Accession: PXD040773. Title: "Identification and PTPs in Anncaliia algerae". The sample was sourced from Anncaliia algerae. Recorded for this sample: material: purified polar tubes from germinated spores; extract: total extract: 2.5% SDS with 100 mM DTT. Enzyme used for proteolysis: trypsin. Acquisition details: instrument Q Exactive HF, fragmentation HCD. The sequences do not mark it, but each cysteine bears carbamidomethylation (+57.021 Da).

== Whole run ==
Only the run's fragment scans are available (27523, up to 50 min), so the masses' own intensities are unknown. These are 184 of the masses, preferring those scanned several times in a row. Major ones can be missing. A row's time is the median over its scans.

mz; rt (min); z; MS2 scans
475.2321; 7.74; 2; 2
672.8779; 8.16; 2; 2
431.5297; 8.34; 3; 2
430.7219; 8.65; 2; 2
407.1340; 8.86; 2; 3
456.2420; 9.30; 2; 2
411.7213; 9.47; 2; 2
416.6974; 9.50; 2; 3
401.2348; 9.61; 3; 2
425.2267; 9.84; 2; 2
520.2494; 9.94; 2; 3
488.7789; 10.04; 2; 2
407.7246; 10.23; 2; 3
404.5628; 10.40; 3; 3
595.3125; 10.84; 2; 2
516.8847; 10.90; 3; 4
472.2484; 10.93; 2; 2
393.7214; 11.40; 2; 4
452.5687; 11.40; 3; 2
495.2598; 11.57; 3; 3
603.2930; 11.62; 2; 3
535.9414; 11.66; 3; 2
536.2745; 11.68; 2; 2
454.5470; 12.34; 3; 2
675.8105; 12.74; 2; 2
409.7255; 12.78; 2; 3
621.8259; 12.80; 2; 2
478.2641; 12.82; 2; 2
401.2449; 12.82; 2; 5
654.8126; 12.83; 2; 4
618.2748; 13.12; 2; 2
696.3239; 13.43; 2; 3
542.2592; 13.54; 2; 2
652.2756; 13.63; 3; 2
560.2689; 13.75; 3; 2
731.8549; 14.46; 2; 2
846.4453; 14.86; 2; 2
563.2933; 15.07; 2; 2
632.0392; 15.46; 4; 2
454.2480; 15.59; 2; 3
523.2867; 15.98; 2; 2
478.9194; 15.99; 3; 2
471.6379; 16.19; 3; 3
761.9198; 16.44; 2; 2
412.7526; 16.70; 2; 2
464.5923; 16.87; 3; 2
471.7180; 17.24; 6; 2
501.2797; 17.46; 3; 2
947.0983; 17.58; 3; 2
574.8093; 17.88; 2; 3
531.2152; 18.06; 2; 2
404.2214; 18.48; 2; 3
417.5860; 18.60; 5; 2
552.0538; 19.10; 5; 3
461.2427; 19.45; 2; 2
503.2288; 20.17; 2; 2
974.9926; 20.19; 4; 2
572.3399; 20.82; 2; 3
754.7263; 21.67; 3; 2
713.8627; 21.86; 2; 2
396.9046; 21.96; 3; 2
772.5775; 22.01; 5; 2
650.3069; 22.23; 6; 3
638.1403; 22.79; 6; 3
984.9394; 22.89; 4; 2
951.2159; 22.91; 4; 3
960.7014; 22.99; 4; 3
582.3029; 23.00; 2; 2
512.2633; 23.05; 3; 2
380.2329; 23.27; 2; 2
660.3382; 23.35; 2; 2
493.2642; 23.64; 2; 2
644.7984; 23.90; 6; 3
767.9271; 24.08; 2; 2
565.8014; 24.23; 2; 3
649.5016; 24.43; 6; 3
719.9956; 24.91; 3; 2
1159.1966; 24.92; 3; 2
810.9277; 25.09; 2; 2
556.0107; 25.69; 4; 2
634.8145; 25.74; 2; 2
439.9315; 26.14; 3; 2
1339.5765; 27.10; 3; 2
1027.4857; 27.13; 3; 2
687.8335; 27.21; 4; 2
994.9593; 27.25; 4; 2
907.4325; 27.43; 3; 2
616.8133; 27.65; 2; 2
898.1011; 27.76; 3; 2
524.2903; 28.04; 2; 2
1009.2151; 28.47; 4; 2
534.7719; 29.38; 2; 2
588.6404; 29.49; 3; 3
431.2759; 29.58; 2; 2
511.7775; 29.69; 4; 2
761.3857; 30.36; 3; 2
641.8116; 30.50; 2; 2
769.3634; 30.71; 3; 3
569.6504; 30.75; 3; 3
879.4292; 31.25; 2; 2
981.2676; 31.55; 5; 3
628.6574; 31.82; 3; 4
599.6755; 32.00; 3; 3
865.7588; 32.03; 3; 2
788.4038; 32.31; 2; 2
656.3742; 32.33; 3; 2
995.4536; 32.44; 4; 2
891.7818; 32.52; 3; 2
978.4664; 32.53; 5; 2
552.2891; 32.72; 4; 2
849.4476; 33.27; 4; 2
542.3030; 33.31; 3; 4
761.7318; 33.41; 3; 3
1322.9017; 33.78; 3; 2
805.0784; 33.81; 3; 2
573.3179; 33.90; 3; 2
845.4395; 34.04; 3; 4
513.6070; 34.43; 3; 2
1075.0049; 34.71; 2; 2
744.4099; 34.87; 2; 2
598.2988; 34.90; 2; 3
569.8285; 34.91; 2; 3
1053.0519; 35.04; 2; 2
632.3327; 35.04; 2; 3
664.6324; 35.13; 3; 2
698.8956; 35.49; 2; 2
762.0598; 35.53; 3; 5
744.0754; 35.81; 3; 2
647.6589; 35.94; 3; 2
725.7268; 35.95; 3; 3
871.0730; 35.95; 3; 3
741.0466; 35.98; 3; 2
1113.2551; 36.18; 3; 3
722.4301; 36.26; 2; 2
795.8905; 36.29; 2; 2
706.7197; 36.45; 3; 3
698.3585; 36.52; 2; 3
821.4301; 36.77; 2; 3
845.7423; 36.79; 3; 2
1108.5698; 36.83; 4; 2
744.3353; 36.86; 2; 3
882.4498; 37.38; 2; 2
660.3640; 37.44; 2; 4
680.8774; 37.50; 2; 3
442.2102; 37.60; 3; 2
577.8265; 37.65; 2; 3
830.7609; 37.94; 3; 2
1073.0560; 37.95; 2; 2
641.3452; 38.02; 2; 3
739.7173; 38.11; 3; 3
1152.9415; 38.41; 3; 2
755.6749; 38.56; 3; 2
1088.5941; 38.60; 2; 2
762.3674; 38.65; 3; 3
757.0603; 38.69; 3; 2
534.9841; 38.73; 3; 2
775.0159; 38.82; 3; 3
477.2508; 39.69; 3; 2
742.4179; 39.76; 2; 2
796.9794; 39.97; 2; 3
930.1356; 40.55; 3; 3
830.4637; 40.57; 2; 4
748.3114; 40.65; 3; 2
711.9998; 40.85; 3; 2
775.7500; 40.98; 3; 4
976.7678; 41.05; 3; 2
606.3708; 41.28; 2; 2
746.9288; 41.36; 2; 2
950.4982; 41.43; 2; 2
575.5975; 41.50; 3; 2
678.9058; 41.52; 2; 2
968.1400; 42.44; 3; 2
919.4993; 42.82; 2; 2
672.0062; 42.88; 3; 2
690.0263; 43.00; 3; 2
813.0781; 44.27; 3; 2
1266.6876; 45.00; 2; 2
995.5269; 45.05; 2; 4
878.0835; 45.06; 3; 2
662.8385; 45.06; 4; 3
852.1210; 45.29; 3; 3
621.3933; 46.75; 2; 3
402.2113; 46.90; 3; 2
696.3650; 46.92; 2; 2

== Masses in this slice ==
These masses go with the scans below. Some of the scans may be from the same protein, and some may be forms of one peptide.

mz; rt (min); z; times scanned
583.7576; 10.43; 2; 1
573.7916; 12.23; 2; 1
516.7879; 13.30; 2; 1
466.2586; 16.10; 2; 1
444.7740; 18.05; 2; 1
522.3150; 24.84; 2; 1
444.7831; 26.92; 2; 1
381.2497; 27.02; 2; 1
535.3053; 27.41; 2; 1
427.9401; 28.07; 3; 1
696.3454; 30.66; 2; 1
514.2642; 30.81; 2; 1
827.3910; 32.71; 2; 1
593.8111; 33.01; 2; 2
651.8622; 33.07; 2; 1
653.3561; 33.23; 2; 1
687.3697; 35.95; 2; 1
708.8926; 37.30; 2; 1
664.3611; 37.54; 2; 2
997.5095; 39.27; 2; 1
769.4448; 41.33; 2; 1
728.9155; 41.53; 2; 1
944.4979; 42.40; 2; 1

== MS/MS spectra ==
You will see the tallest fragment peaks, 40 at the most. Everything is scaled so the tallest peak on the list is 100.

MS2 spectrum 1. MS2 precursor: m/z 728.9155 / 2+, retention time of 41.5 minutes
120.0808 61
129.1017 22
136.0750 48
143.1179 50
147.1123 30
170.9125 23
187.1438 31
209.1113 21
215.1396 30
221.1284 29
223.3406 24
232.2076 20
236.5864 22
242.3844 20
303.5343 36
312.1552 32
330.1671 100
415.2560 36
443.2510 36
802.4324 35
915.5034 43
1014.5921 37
Annotated peaks: y1 +K (147.1123) | y7 (802.4324) | y9 +VI (1014.5921) | b2 +LT (215.1396) | b3 +D (330.1671) | b4 +I (443.2510) | y1-18 (129.1017) | b3-18 (312.1552) | a2 (187.1438) | a4 (415.2560)
Leading candidate: LTDIVIDALENIK [confident]
From: T-complex protein 1, zeta subunit (H312_01497, A0A059F1E3)

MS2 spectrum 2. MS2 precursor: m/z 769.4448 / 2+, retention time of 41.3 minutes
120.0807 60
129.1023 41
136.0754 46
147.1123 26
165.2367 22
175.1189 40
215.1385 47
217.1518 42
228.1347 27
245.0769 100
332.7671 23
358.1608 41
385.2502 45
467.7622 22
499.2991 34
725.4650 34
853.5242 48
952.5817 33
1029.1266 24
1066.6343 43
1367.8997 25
Annotated peaks: y1 +R (175.1189) | y4 +NPL (499.2991) | y6 +LI (725.4650) | y7 +Q (853.5242) | y9 +NV (1066.6343) | b2 +DE (245.0769) | b3 +I (358.1608) | internal LN (228.1347)
Leading candidate: DEILNVQLINPLR with an M+1 precursor [confident]
From: Uncharacterized protein (H312_03273, A0A059EWC0)

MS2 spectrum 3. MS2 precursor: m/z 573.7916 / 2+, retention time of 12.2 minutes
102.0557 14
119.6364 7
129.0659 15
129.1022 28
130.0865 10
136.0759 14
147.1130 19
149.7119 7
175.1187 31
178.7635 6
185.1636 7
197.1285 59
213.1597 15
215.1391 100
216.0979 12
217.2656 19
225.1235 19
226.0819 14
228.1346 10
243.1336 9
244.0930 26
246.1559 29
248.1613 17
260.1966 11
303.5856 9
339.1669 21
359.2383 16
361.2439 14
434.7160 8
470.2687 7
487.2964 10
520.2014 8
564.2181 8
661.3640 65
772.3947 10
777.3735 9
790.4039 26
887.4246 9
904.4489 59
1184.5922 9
Annotated peaks: y1 +R (175.1187) | y2 +A (246.1559) | y3 +L (359.2383) | y4 +Q (487.2964) | y6 +SS (661.3640) | y7 +E (790.4039) | y8 +N (904.4489) | b2 +EI (243.1336) | y4-17 (470.2687) | y7-18 (772.3947) | y8-17 (887.4246) | b2-18 (225.1235) | b3-18 (339.1669) | a1 (102.0557) | a2 (215.1391) | internal SQ (216.0979) | internal NE-18 (226.0819) | internal IN (228.1346) | internal NE (244.0930)
Leading candidate: EINESSQLAR [confident]
From: Uncharacterized protein (H312_00648, A0A059F4F6)

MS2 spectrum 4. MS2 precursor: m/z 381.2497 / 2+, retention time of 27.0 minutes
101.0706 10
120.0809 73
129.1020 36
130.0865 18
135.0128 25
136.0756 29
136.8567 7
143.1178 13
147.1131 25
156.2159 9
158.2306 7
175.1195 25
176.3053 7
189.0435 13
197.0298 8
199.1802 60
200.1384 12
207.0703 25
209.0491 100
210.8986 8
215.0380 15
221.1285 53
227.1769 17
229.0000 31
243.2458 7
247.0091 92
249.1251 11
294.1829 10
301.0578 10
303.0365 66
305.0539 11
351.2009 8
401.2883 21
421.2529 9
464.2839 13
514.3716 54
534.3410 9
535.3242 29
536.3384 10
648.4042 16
Annotated peaks: y1 +K (147.1131) | y2 +F (294.1829) | y3 +G (351.2009) | y4 +L (464.2839) | y5 +A (535.3242) | y6 +L (648.4042) | b2 +IL (227.1769) | y1-18 (129.1020) | y1-17 (130.0865) | a2 (199.1802) | imm(F) (120.0809)
Leading candidate: ILALGFK [tentative]; else LIALGFK [tentative]
Leucine and isoleucine cannot be told apart here.
From: TFIID subunit TAF5 NTD2 domain-containing protein (H312_00965, A0A059F3X2)

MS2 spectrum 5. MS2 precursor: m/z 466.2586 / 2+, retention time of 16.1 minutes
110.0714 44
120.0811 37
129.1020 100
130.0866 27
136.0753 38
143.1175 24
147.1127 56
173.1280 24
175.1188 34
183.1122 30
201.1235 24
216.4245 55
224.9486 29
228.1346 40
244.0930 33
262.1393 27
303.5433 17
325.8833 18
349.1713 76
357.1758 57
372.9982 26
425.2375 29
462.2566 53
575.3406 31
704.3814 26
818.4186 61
Annotated peaks: y1 +K (147.1127) | y2 +D (262.1393) | y3 +S (349.1713) | y4 +I (462.2566) | y5 +L (575.3406) | y6 +E (704.3814) | y7 +N (818.4186) | b2 +IN (228.1346) | b3 +E (357.1758) | y1-18 (129.1020) | y1-17 (130.0866) | internal IS-28 (173.1280) | internal IS-18 (183.1122) | internal IS (201.1235) | internal NE (244.0930)
Leading candidate: INELISDK [confident]
From: Uncharacterized protein (H312_00648, A0A059F4F6)

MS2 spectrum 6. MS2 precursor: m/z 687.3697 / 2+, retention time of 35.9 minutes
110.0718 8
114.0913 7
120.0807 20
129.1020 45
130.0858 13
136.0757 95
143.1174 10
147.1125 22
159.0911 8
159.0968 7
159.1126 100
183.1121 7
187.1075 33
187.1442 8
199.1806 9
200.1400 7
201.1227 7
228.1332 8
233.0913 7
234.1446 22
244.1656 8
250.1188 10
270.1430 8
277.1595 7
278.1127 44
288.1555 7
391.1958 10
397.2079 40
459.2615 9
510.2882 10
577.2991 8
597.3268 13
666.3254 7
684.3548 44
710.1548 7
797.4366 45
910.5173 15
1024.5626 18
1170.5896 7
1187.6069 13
Annotated peaks: y1 +K (147.1125) | y2 +S (234.1446) | y3 +Y (397.2079) | y4 +I (510.2882) | y5 +S (597.3268) | y6 +S (684.3548) | y7 +I (797.4366) | y8 +L (910.5173) | y9 +N (1024.5626) | b2 +SV (187.1075) | b5 +YNL (577.2991) | y1-18 (129.1020) | y1-17 (130.0858) | y10-17 (1170.5896) | a2 (159.1126) | internal IS-18 (183.1121) | internal NL-28 (200.1400) | internal IS (201.1227) | internal NL (228.1332) | internal YN-28 (250.1188) | internal ISS-18 (270.1430) | internal YN (278.1127) | internal ISS (288.1555) | internal YNL (391.1958) | imm(Y) (136.0757)
Leading candidate: SVYNLISSIYSK [confident]
From: Protein transport protein SEC31 (H312_02956, A0A059EXL3)

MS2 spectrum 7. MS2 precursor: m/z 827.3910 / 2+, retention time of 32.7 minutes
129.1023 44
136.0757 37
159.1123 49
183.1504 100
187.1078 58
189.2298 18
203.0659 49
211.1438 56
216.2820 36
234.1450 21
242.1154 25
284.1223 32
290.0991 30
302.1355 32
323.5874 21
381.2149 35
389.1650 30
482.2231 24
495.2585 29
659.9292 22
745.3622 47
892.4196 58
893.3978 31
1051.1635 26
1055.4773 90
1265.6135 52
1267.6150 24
Annotated peaks: y2 +SK (234.1450) | y3 +F (381.2149) | y4 +N (495.2585) | y6 +SY (745.3622) | y7 +F (892.4196) | y8 +Y (1055.4773) | y10 +PI (1265.6135) | b2 +VS (187.1078) | b3 +D (302.1355) | b4 +S (389.1650) | y1-18 (129.1023) | b3-18 (284.1223) | a2 (159.1123) | internal PI-28 (183.1504) | internal SD (203.0659) | internal PI (211.1438) | internal SDS (290.0991) | imm(Y) (136.0757)
Leading candidate: VSDSPIYFSYNFSK [confident]
From: Protein transport protein SEC31 (H312_02956, A0A059EXL3)

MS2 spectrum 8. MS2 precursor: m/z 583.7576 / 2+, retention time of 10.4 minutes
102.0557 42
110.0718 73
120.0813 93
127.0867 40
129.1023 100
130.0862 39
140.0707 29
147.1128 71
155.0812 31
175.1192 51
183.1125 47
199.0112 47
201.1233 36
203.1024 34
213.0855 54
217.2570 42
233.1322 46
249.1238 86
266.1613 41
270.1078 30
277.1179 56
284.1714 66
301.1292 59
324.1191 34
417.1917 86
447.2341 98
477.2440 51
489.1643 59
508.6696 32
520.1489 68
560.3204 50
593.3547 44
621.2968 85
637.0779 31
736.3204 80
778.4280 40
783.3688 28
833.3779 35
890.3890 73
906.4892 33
Annotated peaks: y1 +R (175.1192) | y5 (477.2440) | y7 +GS (621.2968) | y8 +D (736.3204) | y9 +P (833.3779) | y9^2 (417.1917) | y10 +G (890.3890) | b2 +FE (277.1179) | a2 (249.1238) | internal GPD (270.1078) | imm(E) (102.0557) | imm(F) (120.0813)
Leading candidate: FEGPDGSGSSAR [confident]
From: Replication protein A subunit (H312_01009, A0A059F3P7)

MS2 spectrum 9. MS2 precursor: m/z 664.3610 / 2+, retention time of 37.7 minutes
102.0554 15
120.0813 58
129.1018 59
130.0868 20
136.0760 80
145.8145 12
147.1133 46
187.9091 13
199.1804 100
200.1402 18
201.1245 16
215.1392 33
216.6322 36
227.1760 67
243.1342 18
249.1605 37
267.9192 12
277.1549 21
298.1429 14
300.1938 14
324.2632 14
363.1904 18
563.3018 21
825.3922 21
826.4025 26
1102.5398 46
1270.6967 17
Annotated peaks: y1 +K (147.1133) | y3 +SE (363.1904) | y5 +SL (563.3018) | y7 +FD (825.3922) | b2 +LI (227.1760) | y1-18 (129.1018) | y1-17 (130.0868) | a2 (199.1804) | internal SL (201.1245) | internal IY-28 (249.1605) | internal IY (277.1549) | imm(E) (102.0554) | imm(F) (120.0813) | imm(Y) (136.0760)
Leading candidate: LIYIFDSLSEK [confident]
From: Signal recognition particle 54 kDa protein homolog (H312_03017, A0A059EY24)

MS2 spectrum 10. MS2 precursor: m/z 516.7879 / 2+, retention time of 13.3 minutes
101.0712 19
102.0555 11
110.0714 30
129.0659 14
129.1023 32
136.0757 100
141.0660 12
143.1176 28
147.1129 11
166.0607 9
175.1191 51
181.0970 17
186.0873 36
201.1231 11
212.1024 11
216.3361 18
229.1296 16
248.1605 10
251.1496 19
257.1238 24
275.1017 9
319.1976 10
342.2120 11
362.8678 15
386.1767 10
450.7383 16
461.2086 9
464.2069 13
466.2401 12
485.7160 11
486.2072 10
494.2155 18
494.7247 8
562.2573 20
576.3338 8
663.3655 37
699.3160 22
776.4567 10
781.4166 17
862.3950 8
Annotated peaks: y1 +K (147.1129) | y2 +T (248.1605) | y3 +A (319.1976) | y6 +SVA (576.3338) | y7 +S (663.3655) | y8 +L (776.4567) | b2 +AG (129.0659) | b3 +G (186.0873) | b4 +A (257.1238) | y1-18 (129.1023) | a2 (101.0712) | a4 (229.1296)
Leading candidate: AGGALSSVAATK [confident]
From: Signal recognition particle 54 kDa protein homolog (H312_03017, A0A059EY24)

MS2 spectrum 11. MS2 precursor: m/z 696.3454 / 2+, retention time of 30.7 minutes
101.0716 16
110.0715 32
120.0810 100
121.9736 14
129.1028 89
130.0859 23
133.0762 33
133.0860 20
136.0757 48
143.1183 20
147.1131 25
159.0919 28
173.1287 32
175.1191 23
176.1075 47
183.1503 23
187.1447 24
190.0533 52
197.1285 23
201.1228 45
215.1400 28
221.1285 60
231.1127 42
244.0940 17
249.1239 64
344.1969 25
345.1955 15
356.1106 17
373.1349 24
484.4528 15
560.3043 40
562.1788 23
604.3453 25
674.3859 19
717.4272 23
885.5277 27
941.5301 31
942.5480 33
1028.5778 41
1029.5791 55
Annotated peaks: y1 +R (175.1191) | y5 (604.3453) | y6 +I (717.4272) | b1 +(ac)-M(ox) (190.0533) | b4 +DQE (562.1788) | y8-18 (941.5301) | imm(Q) (101.0716)
Leading candidate: (ac)-M(ox)DQEIISTIQR [fairly confident]
From: Uncharacterized protein (H312_02901, A0A059EYB9)

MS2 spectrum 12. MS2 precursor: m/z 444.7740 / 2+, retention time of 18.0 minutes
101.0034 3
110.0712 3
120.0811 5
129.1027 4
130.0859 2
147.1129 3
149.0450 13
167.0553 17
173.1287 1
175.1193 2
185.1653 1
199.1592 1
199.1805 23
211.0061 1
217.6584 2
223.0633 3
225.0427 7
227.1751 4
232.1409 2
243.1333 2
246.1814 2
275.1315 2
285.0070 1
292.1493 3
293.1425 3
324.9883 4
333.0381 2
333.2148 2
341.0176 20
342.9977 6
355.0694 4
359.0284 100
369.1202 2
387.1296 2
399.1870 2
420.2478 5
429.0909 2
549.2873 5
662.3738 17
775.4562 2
Annotated peaks: y1 +K (147.1129) | y2 +V (246.1814) | y3 +S (333.2148) | y4 +S (420.2478) | y5 +E (549.2873) | y6 +I (662.3738) | y7 +I (775.4562) | b2 +LI (227.1751) | y1-18 (129.1027) | y1-17 (130.0859) | a2 (199.1805)
Leading candidate: LIIESSVK [confident]
From: Uncharacterized protein (H312_02901, A0A059EYB9)

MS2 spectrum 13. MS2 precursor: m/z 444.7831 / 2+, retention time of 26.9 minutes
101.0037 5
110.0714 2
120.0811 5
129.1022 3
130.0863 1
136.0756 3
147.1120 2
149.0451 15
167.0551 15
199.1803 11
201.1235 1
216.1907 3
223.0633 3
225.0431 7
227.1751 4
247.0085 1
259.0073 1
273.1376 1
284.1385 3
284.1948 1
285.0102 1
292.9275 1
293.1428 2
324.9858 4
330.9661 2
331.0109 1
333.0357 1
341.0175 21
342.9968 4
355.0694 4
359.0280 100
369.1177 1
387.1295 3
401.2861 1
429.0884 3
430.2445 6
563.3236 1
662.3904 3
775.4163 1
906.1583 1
Annotated peaks: y1 +K (147.1120) | y5 (563.3236) | y6 +V (662.3904) | b2 +LL (227.1751) | y1-18 (129.1022) | y1-17 (130.0863) | a2 (199.1803)
Leading candidate: LLVAIMTK [fairly confident]
From: Uncharacterized protein (H312_01184, A0A059F349)

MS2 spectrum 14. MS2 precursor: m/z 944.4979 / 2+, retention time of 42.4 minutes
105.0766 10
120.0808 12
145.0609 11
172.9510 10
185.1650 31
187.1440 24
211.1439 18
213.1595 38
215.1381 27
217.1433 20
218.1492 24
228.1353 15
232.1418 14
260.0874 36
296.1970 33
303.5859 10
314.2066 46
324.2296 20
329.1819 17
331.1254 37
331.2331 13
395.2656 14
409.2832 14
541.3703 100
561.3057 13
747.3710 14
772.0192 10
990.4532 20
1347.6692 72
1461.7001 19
Annotated peaks: y2 +GR (232.1418) | y5 +SIE (561.3057) | y6 +W (747.3710) | y8 +NE (990.4532) | y11 +PFL (1347.6692) | y12 +N (1461.7001) | b2 +LV (213.1595) | b3 +T (314.2066) | b3-18 (296.1970) | b4-18 (409.2832) | a2 (185.1650) | internal TL-28 (187.1440) | internal TL (215.1381) | internal LN (228.1353) | internal TLN (329.1819) | imm(F) (120.0808)
Leading candidate: LVTLNPFLNEWSIEGR [fairly confident]
From: Replication protein A subunit (H312_01009, A0A059F3P7)

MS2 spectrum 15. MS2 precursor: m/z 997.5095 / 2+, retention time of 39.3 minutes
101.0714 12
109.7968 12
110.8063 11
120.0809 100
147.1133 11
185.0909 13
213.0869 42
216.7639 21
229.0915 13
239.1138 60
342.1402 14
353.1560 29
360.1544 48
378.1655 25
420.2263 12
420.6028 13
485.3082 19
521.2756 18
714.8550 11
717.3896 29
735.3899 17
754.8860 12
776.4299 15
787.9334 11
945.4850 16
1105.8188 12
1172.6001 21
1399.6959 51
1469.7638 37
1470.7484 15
Annotated peaks: y1 +K (147.1133) | y3 +CL (420.2263) | y4 +T (521.2756) | y6 +PV (717.3896) | y8 +NN (945.4850) | y10 +NL (1172.6001) | y13 +PSI (1469.7638) | y13^2 (735.3899) | b3 +ETF (378.1655) | b2-18 (213.0869) | b3-18 (360.1544) | internal PS (185.0909) | internal NN (229.0915) | imm(F) (120.0809)
Leading candidate: ETFFPSINLNNPVTCLK [confident]
From: Protein transport protein SEC31 (H312_02956, A0A059EXL3)

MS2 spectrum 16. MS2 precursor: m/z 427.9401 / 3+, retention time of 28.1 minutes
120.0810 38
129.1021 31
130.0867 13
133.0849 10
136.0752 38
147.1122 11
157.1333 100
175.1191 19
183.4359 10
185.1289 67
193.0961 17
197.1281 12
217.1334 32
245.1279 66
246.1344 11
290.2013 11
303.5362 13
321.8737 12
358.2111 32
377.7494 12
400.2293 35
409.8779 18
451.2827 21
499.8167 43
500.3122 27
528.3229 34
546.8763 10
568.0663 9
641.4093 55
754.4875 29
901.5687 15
Annotated peaks: y1 +R (175.1191) | y3 +PQ (400.2293) | y6^2 +IIK (377.7494) | y7 +F (901.5687) | y7^2 (451.2827) | y8^2 +P (499.8167) | b2 +AL (185.1289) | b5 +VPF (528.3229) | b6 +I (641.4093) | b7 +I (754.4875) | a2 (157.1333) | internal VP (197.1281) | internal PF-28 (217.1334) | internal PF (245.1279) | internal PFI (358.2111) | imm(F) (120.0810)
Leading candidate: ALVPFIIKPQR [confident]
From: Uncharacterized protein (H312_01184, A0A059F349)

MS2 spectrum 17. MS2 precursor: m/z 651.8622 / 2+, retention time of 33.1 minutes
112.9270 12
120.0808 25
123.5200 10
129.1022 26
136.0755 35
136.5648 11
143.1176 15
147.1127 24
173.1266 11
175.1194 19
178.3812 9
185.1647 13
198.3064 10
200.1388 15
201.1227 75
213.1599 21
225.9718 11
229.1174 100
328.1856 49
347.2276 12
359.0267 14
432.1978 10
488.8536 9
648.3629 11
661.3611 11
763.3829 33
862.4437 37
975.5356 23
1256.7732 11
Annotated peaks: y1 +K (147.1127) | y3 +SI (347.2276) | y6 +ETA (648.3629) | y7 +D (763.3829) | y8 +V (862.4437) | y9 +L (975.5356) | b2 +DL (229.1174) | b3 +V (328.1856) | y1-18 (129.1022) | a2 (201.1227) | internal LV-28 (185.1647) | internal LV (213.1599)
Leading candidate: DLVLVDETASIK [confident]
From: Replication protein A subunit (H312_01009, A0A059F3P7)

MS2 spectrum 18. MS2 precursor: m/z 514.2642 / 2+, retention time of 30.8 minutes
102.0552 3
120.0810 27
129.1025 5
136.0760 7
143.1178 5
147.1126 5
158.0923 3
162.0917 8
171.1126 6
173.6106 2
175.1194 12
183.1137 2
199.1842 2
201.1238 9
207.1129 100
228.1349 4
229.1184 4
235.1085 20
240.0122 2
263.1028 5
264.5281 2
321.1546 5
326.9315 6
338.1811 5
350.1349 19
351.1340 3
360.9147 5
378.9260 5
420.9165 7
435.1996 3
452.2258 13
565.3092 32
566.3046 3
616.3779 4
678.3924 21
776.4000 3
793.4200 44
Annotated peaks: y1 +R (175.1194) | y2 +Y (338.1811) | y3 +N (452.2258) | y4 +L (565.3092) | y5 +I (678.3924) | y6 +D (793.4200) | b2 +SF (235.1085) | b3 +D (350.1349) | y1-17 (158.0923) | y2-17 (321.1546) | y3-17 (435.1996) | y6-17 (776.4000) | a2 (207.1129) | internal DI-28 (201.1238) | internal LN (228.1349) | internal DI (229.1184) | internal FD (263.1028) | imm(F) (120.0810) | imm(Y) (136.0760)
Leading candidate: SFDILNYR [confident]
From: Uncharacterized protein (H312_02901, A0A059EYB9)

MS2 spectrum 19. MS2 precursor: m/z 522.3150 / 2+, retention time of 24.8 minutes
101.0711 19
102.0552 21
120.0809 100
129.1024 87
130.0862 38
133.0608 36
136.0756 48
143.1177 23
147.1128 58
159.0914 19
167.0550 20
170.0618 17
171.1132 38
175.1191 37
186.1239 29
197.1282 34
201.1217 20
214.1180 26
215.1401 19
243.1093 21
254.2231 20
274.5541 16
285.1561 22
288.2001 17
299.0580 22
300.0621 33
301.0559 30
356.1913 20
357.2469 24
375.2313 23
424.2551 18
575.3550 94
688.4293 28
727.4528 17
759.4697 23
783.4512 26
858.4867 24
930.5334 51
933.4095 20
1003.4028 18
Annotated peaks: y1 +R (175.1191) | y2 +L (288.2001) | y3 +S (375.2313) | y5 +SI (575.3550) | y6 +I (688.4293) | y7 +A (759.4697) | y9 +GN (930.5334) | b2 +IG (171.1132) | b3 +N (285.1561) | b4 +A (356.1913) | a2 (143.1177) | internal GNA (243.1093)
Leading candidate: IGNAISISLR [confident]
From: Replication protein A subunit (H312_01009, A0A059F3P7)

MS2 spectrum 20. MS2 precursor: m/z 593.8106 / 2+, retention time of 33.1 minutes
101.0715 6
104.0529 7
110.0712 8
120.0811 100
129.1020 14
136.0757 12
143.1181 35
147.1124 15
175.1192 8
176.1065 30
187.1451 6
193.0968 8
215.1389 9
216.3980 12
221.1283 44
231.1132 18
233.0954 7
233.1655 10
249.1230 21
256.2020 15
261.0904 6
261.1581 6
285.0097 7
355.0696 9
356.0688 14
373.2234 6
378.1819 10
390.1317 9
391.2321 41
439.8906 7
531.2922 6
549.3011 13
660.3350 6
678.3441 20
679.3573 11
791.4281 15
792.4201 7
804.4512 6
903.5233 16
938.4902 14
Annotated peaks: y1 +K (147.1124) | y3 +PF (391.2321) | y5 +GT (549.3011) | y6 +E (678.3441) | y7 +I (791.4281) | y8 +F (938.4902) | b2 +FT (249.1230) | y1-18 (129.1020) | y3-18 (373.2234) | y5-18 (531.2922) | y6-18 (660.3350) | b2-18 (231.1132) | b3-18 (378.1819) | a2 (221.1283) | internal FI-28 (233.1655) | internal FI (261.1581) | imm(F) (120.0811)
Leading candidate: FTFIEGTPFK [confident]
From: T-complex protein 1, zeta subunit (H312_01497, A0A059F1E3)

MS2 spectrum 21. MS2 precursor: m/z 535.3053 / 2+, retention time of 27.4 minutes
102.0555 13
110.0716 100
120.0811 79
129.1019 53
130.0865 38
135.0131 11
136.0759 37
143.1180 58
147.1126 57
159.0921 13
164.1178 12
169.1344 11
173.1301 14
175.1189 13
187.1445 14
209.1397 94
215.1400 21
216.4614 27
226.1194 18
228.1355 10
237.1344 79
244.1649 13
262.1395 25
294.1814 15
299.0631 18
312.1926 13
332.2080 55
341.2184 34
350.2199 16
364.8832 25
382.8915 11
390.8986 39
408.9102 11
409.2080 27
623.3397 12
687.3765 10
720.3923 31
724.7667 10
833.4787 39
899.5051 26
Annotated peaks: y1 +K (147.1126) | y2 +D (262.1395) | y3 +F (409.2080) | y5 +TI (623.3397) | y6 +P (720.3923) | y7 +L (833.4787) | b2 +HV (237.1344) | b3 +L (350.2199) | y1-18 (129.1019) | y1-17 (130.0865) | b3-18 (332.2080) | a2 (209.1397) | internal TI-28 (187.1445) | internal TI (215.1400) | internal LPT-18 (294.1814) | internal LPT (312.1926) | imm(H) (110.0716) | imm(F) (120.0811)
Leading candidate: HVLPTIFDK [confident]
From: Uncharacterized protein (H312_00648, A0A059F4F6)

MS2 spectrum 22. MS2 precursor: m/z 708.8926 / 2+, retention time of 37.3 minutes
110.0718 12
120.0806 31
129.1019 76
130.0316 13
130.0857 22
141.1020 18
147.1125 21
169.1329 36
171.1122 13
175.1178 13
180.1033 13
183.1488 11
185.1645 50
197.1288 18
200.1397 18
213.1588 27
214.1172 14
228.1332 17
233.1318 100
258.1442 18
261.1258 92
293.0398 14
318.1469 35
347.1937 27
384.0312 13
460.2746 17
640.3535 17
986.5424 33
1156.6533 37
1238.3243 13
Annotated peaks: y1 +K (147.1125) | y3 +AE (347.1937) | y4 +L (460.2746) | y9 (986.5424) | y11 +GL (1156.6533) | b2 +M(ox)L (261.1258) | b3 +G (318.1469) | y1-18 (129.1019) | y1-17 (130.0857) | y2-18 (258.1442) | b2-64 (197.1288) | a2 (233.1318) | internal LG (171.1122) | internal GLG (228.1332)
Leading candidate: M(ox)LGLGDLQLLAEK [confident]
From: Signal recognition particle 54 kDa protein homolog (H312_03017, A0A059EY24)

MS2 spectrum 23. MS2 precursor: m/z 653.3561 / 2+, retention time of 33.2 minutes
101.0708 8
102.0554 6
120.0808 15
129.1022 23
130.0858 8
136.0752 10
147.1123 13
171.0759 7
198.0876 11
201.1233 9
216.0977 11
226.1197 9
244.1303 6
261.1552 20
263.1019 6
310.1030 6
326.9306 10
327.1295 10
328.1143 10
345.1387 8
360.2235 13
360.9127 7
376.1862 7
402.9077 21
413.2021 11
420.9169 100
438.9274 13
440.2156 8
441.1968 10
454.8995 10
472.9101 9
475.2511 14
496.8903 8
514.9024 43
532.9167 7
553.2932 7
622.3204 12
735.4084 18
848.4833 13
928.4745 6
Annotated peaks: y1 +K (147.1123) | y2 +N (261.1552) | y3 +V (360.2235) | y4 +D (475.2511) | y5 +F (622.3204) | y6 +L (735.4084) | y7 +L (848.4833) | b2 +QS (216.0977) | b3 +E (345.1387) | y1-18 (129.1022) | y1-17 (130.0858) | y2-17 (244.1303) | b2-18 (198.0876) | b3-18 (327.1295) | b3-17 (328.1143) | b4-18 (440.2156) | b4-17 (441.1968) | b5-18 (553.2932) | b8-18 (928.4745) | a1 (101.0708) | internal FD (263.1019) | internal LFD (376.1862) | imm(E) (102.0554) | imm(F) (120.0808)
Leading candidate: QSEILLFDVNK [confident]
From: Protein transport protein SEC31 (H312_02956, A0A059EXL3)

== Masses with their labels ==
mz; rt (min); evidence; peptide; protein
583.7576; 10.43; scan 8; FEGPDGSGSSAR; Replication protein A subunit (A0A059F3P7)
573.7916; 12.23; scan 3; EINESSQLAR; Uncharacterized protein (A0A059F4F6)
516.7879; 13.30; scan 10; AGGALSSVAATK; Signal recognition particle 54 kDa protein homolog (A0A059EY24)
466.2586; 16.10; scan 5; INELISDK; Uncharacterized protein (A0A059F4F6)
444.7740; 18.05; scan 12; LIIESSVK; Uncharacterized protein (A0A059EYB9)
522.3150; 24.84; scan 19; IGNAISISLR; Replication protein A subunit (A0A059F3P7)
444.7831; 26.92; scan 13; LLVAIMTK; Uncharacterized protein (A0A059F349)
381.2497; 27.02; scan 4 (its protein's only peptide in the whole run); ILALGFK (I or L uncertain); TFIID subunit TAF5 NTD2 domain-containing protein (A0A059F3X2) (rests on one peptide)
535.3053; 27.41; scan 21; HVLPTIFDK; Uncharacterized protein (A0A059F4F6)
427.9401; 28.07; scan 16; ALVPFIIKPQR; Uncharacterized protein (A0A059F349)
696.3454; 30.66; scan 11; (ac)-M(ox)DQEIISTIQR; Uncharacterized protein (A0A059EYB9)
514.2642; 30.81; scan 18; SFDILNYR; Uncharacterized protein (A0A059EYB9)
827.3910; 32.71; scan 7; VSDSPIYFSYNFSK; Protein transport protein SEC31 (A0A059EXL3)
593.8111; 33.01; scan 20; FTFIEGTPFK; T-complex protein 1, zeta subunit (A0A059F1E3)
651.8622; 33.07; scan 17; DLVLVDETASIK; Replication protein A subunit (A0A059F3P7)
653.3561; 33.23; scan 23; QSEILLFDVNK; Protein transport protein SEC31 (A0A059EXL3)
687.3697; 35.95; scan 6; SVYNLISSIYSK; Protein transport protein SEC31 (A0A059EXL3)
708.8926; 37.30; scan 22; M(ox)LGLGDLQLLAEK; Signal recognition particle 54 kDa protein homolog (A0A059EY24)
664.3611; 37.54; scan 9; LIYIFDSLSEK; Signal recognition particle 54 kDa protein homolog (A0A059EY24)
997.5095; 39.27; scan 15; ETFFPSINLNNPVTCLK; Protein transport protein SEC31 (A0A059EXL3)
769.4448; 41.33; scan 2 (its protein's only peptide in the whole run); DEILNVQLINPLR with an M+1 precursor; Uncharacterized protein (A0A059EWC0) (rests on one peptide)
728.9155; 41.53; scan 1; LTDIVIDALENIK; T-complex protein 1, zeta subunit (A0A059F1E3)
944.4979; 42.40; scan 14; LVTLNPFLNEWSIEGR; Replication protein A subunit (A0A059F3P7)

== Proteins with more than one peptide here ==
- Scans 1 and 20: 2 peptides of T-complex protein 1, zeta subunit (H312_01497, A0A059F1E3). These scans cover residues 162-174 and 350-359 of its 505 residues.
- Scans 3, 5 and 21: 3 peptides of Uncharacterized protein (H312_00648, A0A059F4F6). These scans cover residues 30-38, 184-193 and 233-240 of its 606 residues.
- Scans 6, 7, 15 and 23: 4 peptides of Protein transport protein SEC31 (H312_02956, A0A059EXL3). These scans cover residues 87-100, 108-135 and 369-380 of its 978 residues.
- Scans 8, 14, 17 and 19: 4 peptides of Replication protein A subunit (H312_01009, A0A059F3P7). These scans cover residues 36-47, 113-122, 209-224 and 363-374 of its 616 residues.
- Scans 9, 10 and 22: 3 peptides of Signal recognition particle 54 kDa protein homolog (H312_03017, A0A059EY24). These scans cover residues 69-80, 107-119 and 181-191 of its 282 residues.
- Scans 11, 12 and 18: 3 peptides of Uncharacterized protein (H312_02901, A0A059EYB9). These scans cover residues 1-11, 250-257 and 352-359 of its 577 residues.
- Scans 13 and 16: 2 peptides of Uncharacterized protein (H312_01184, A0A059F349). These scans cover residues 8-18 and 341-348 of its 598 residues.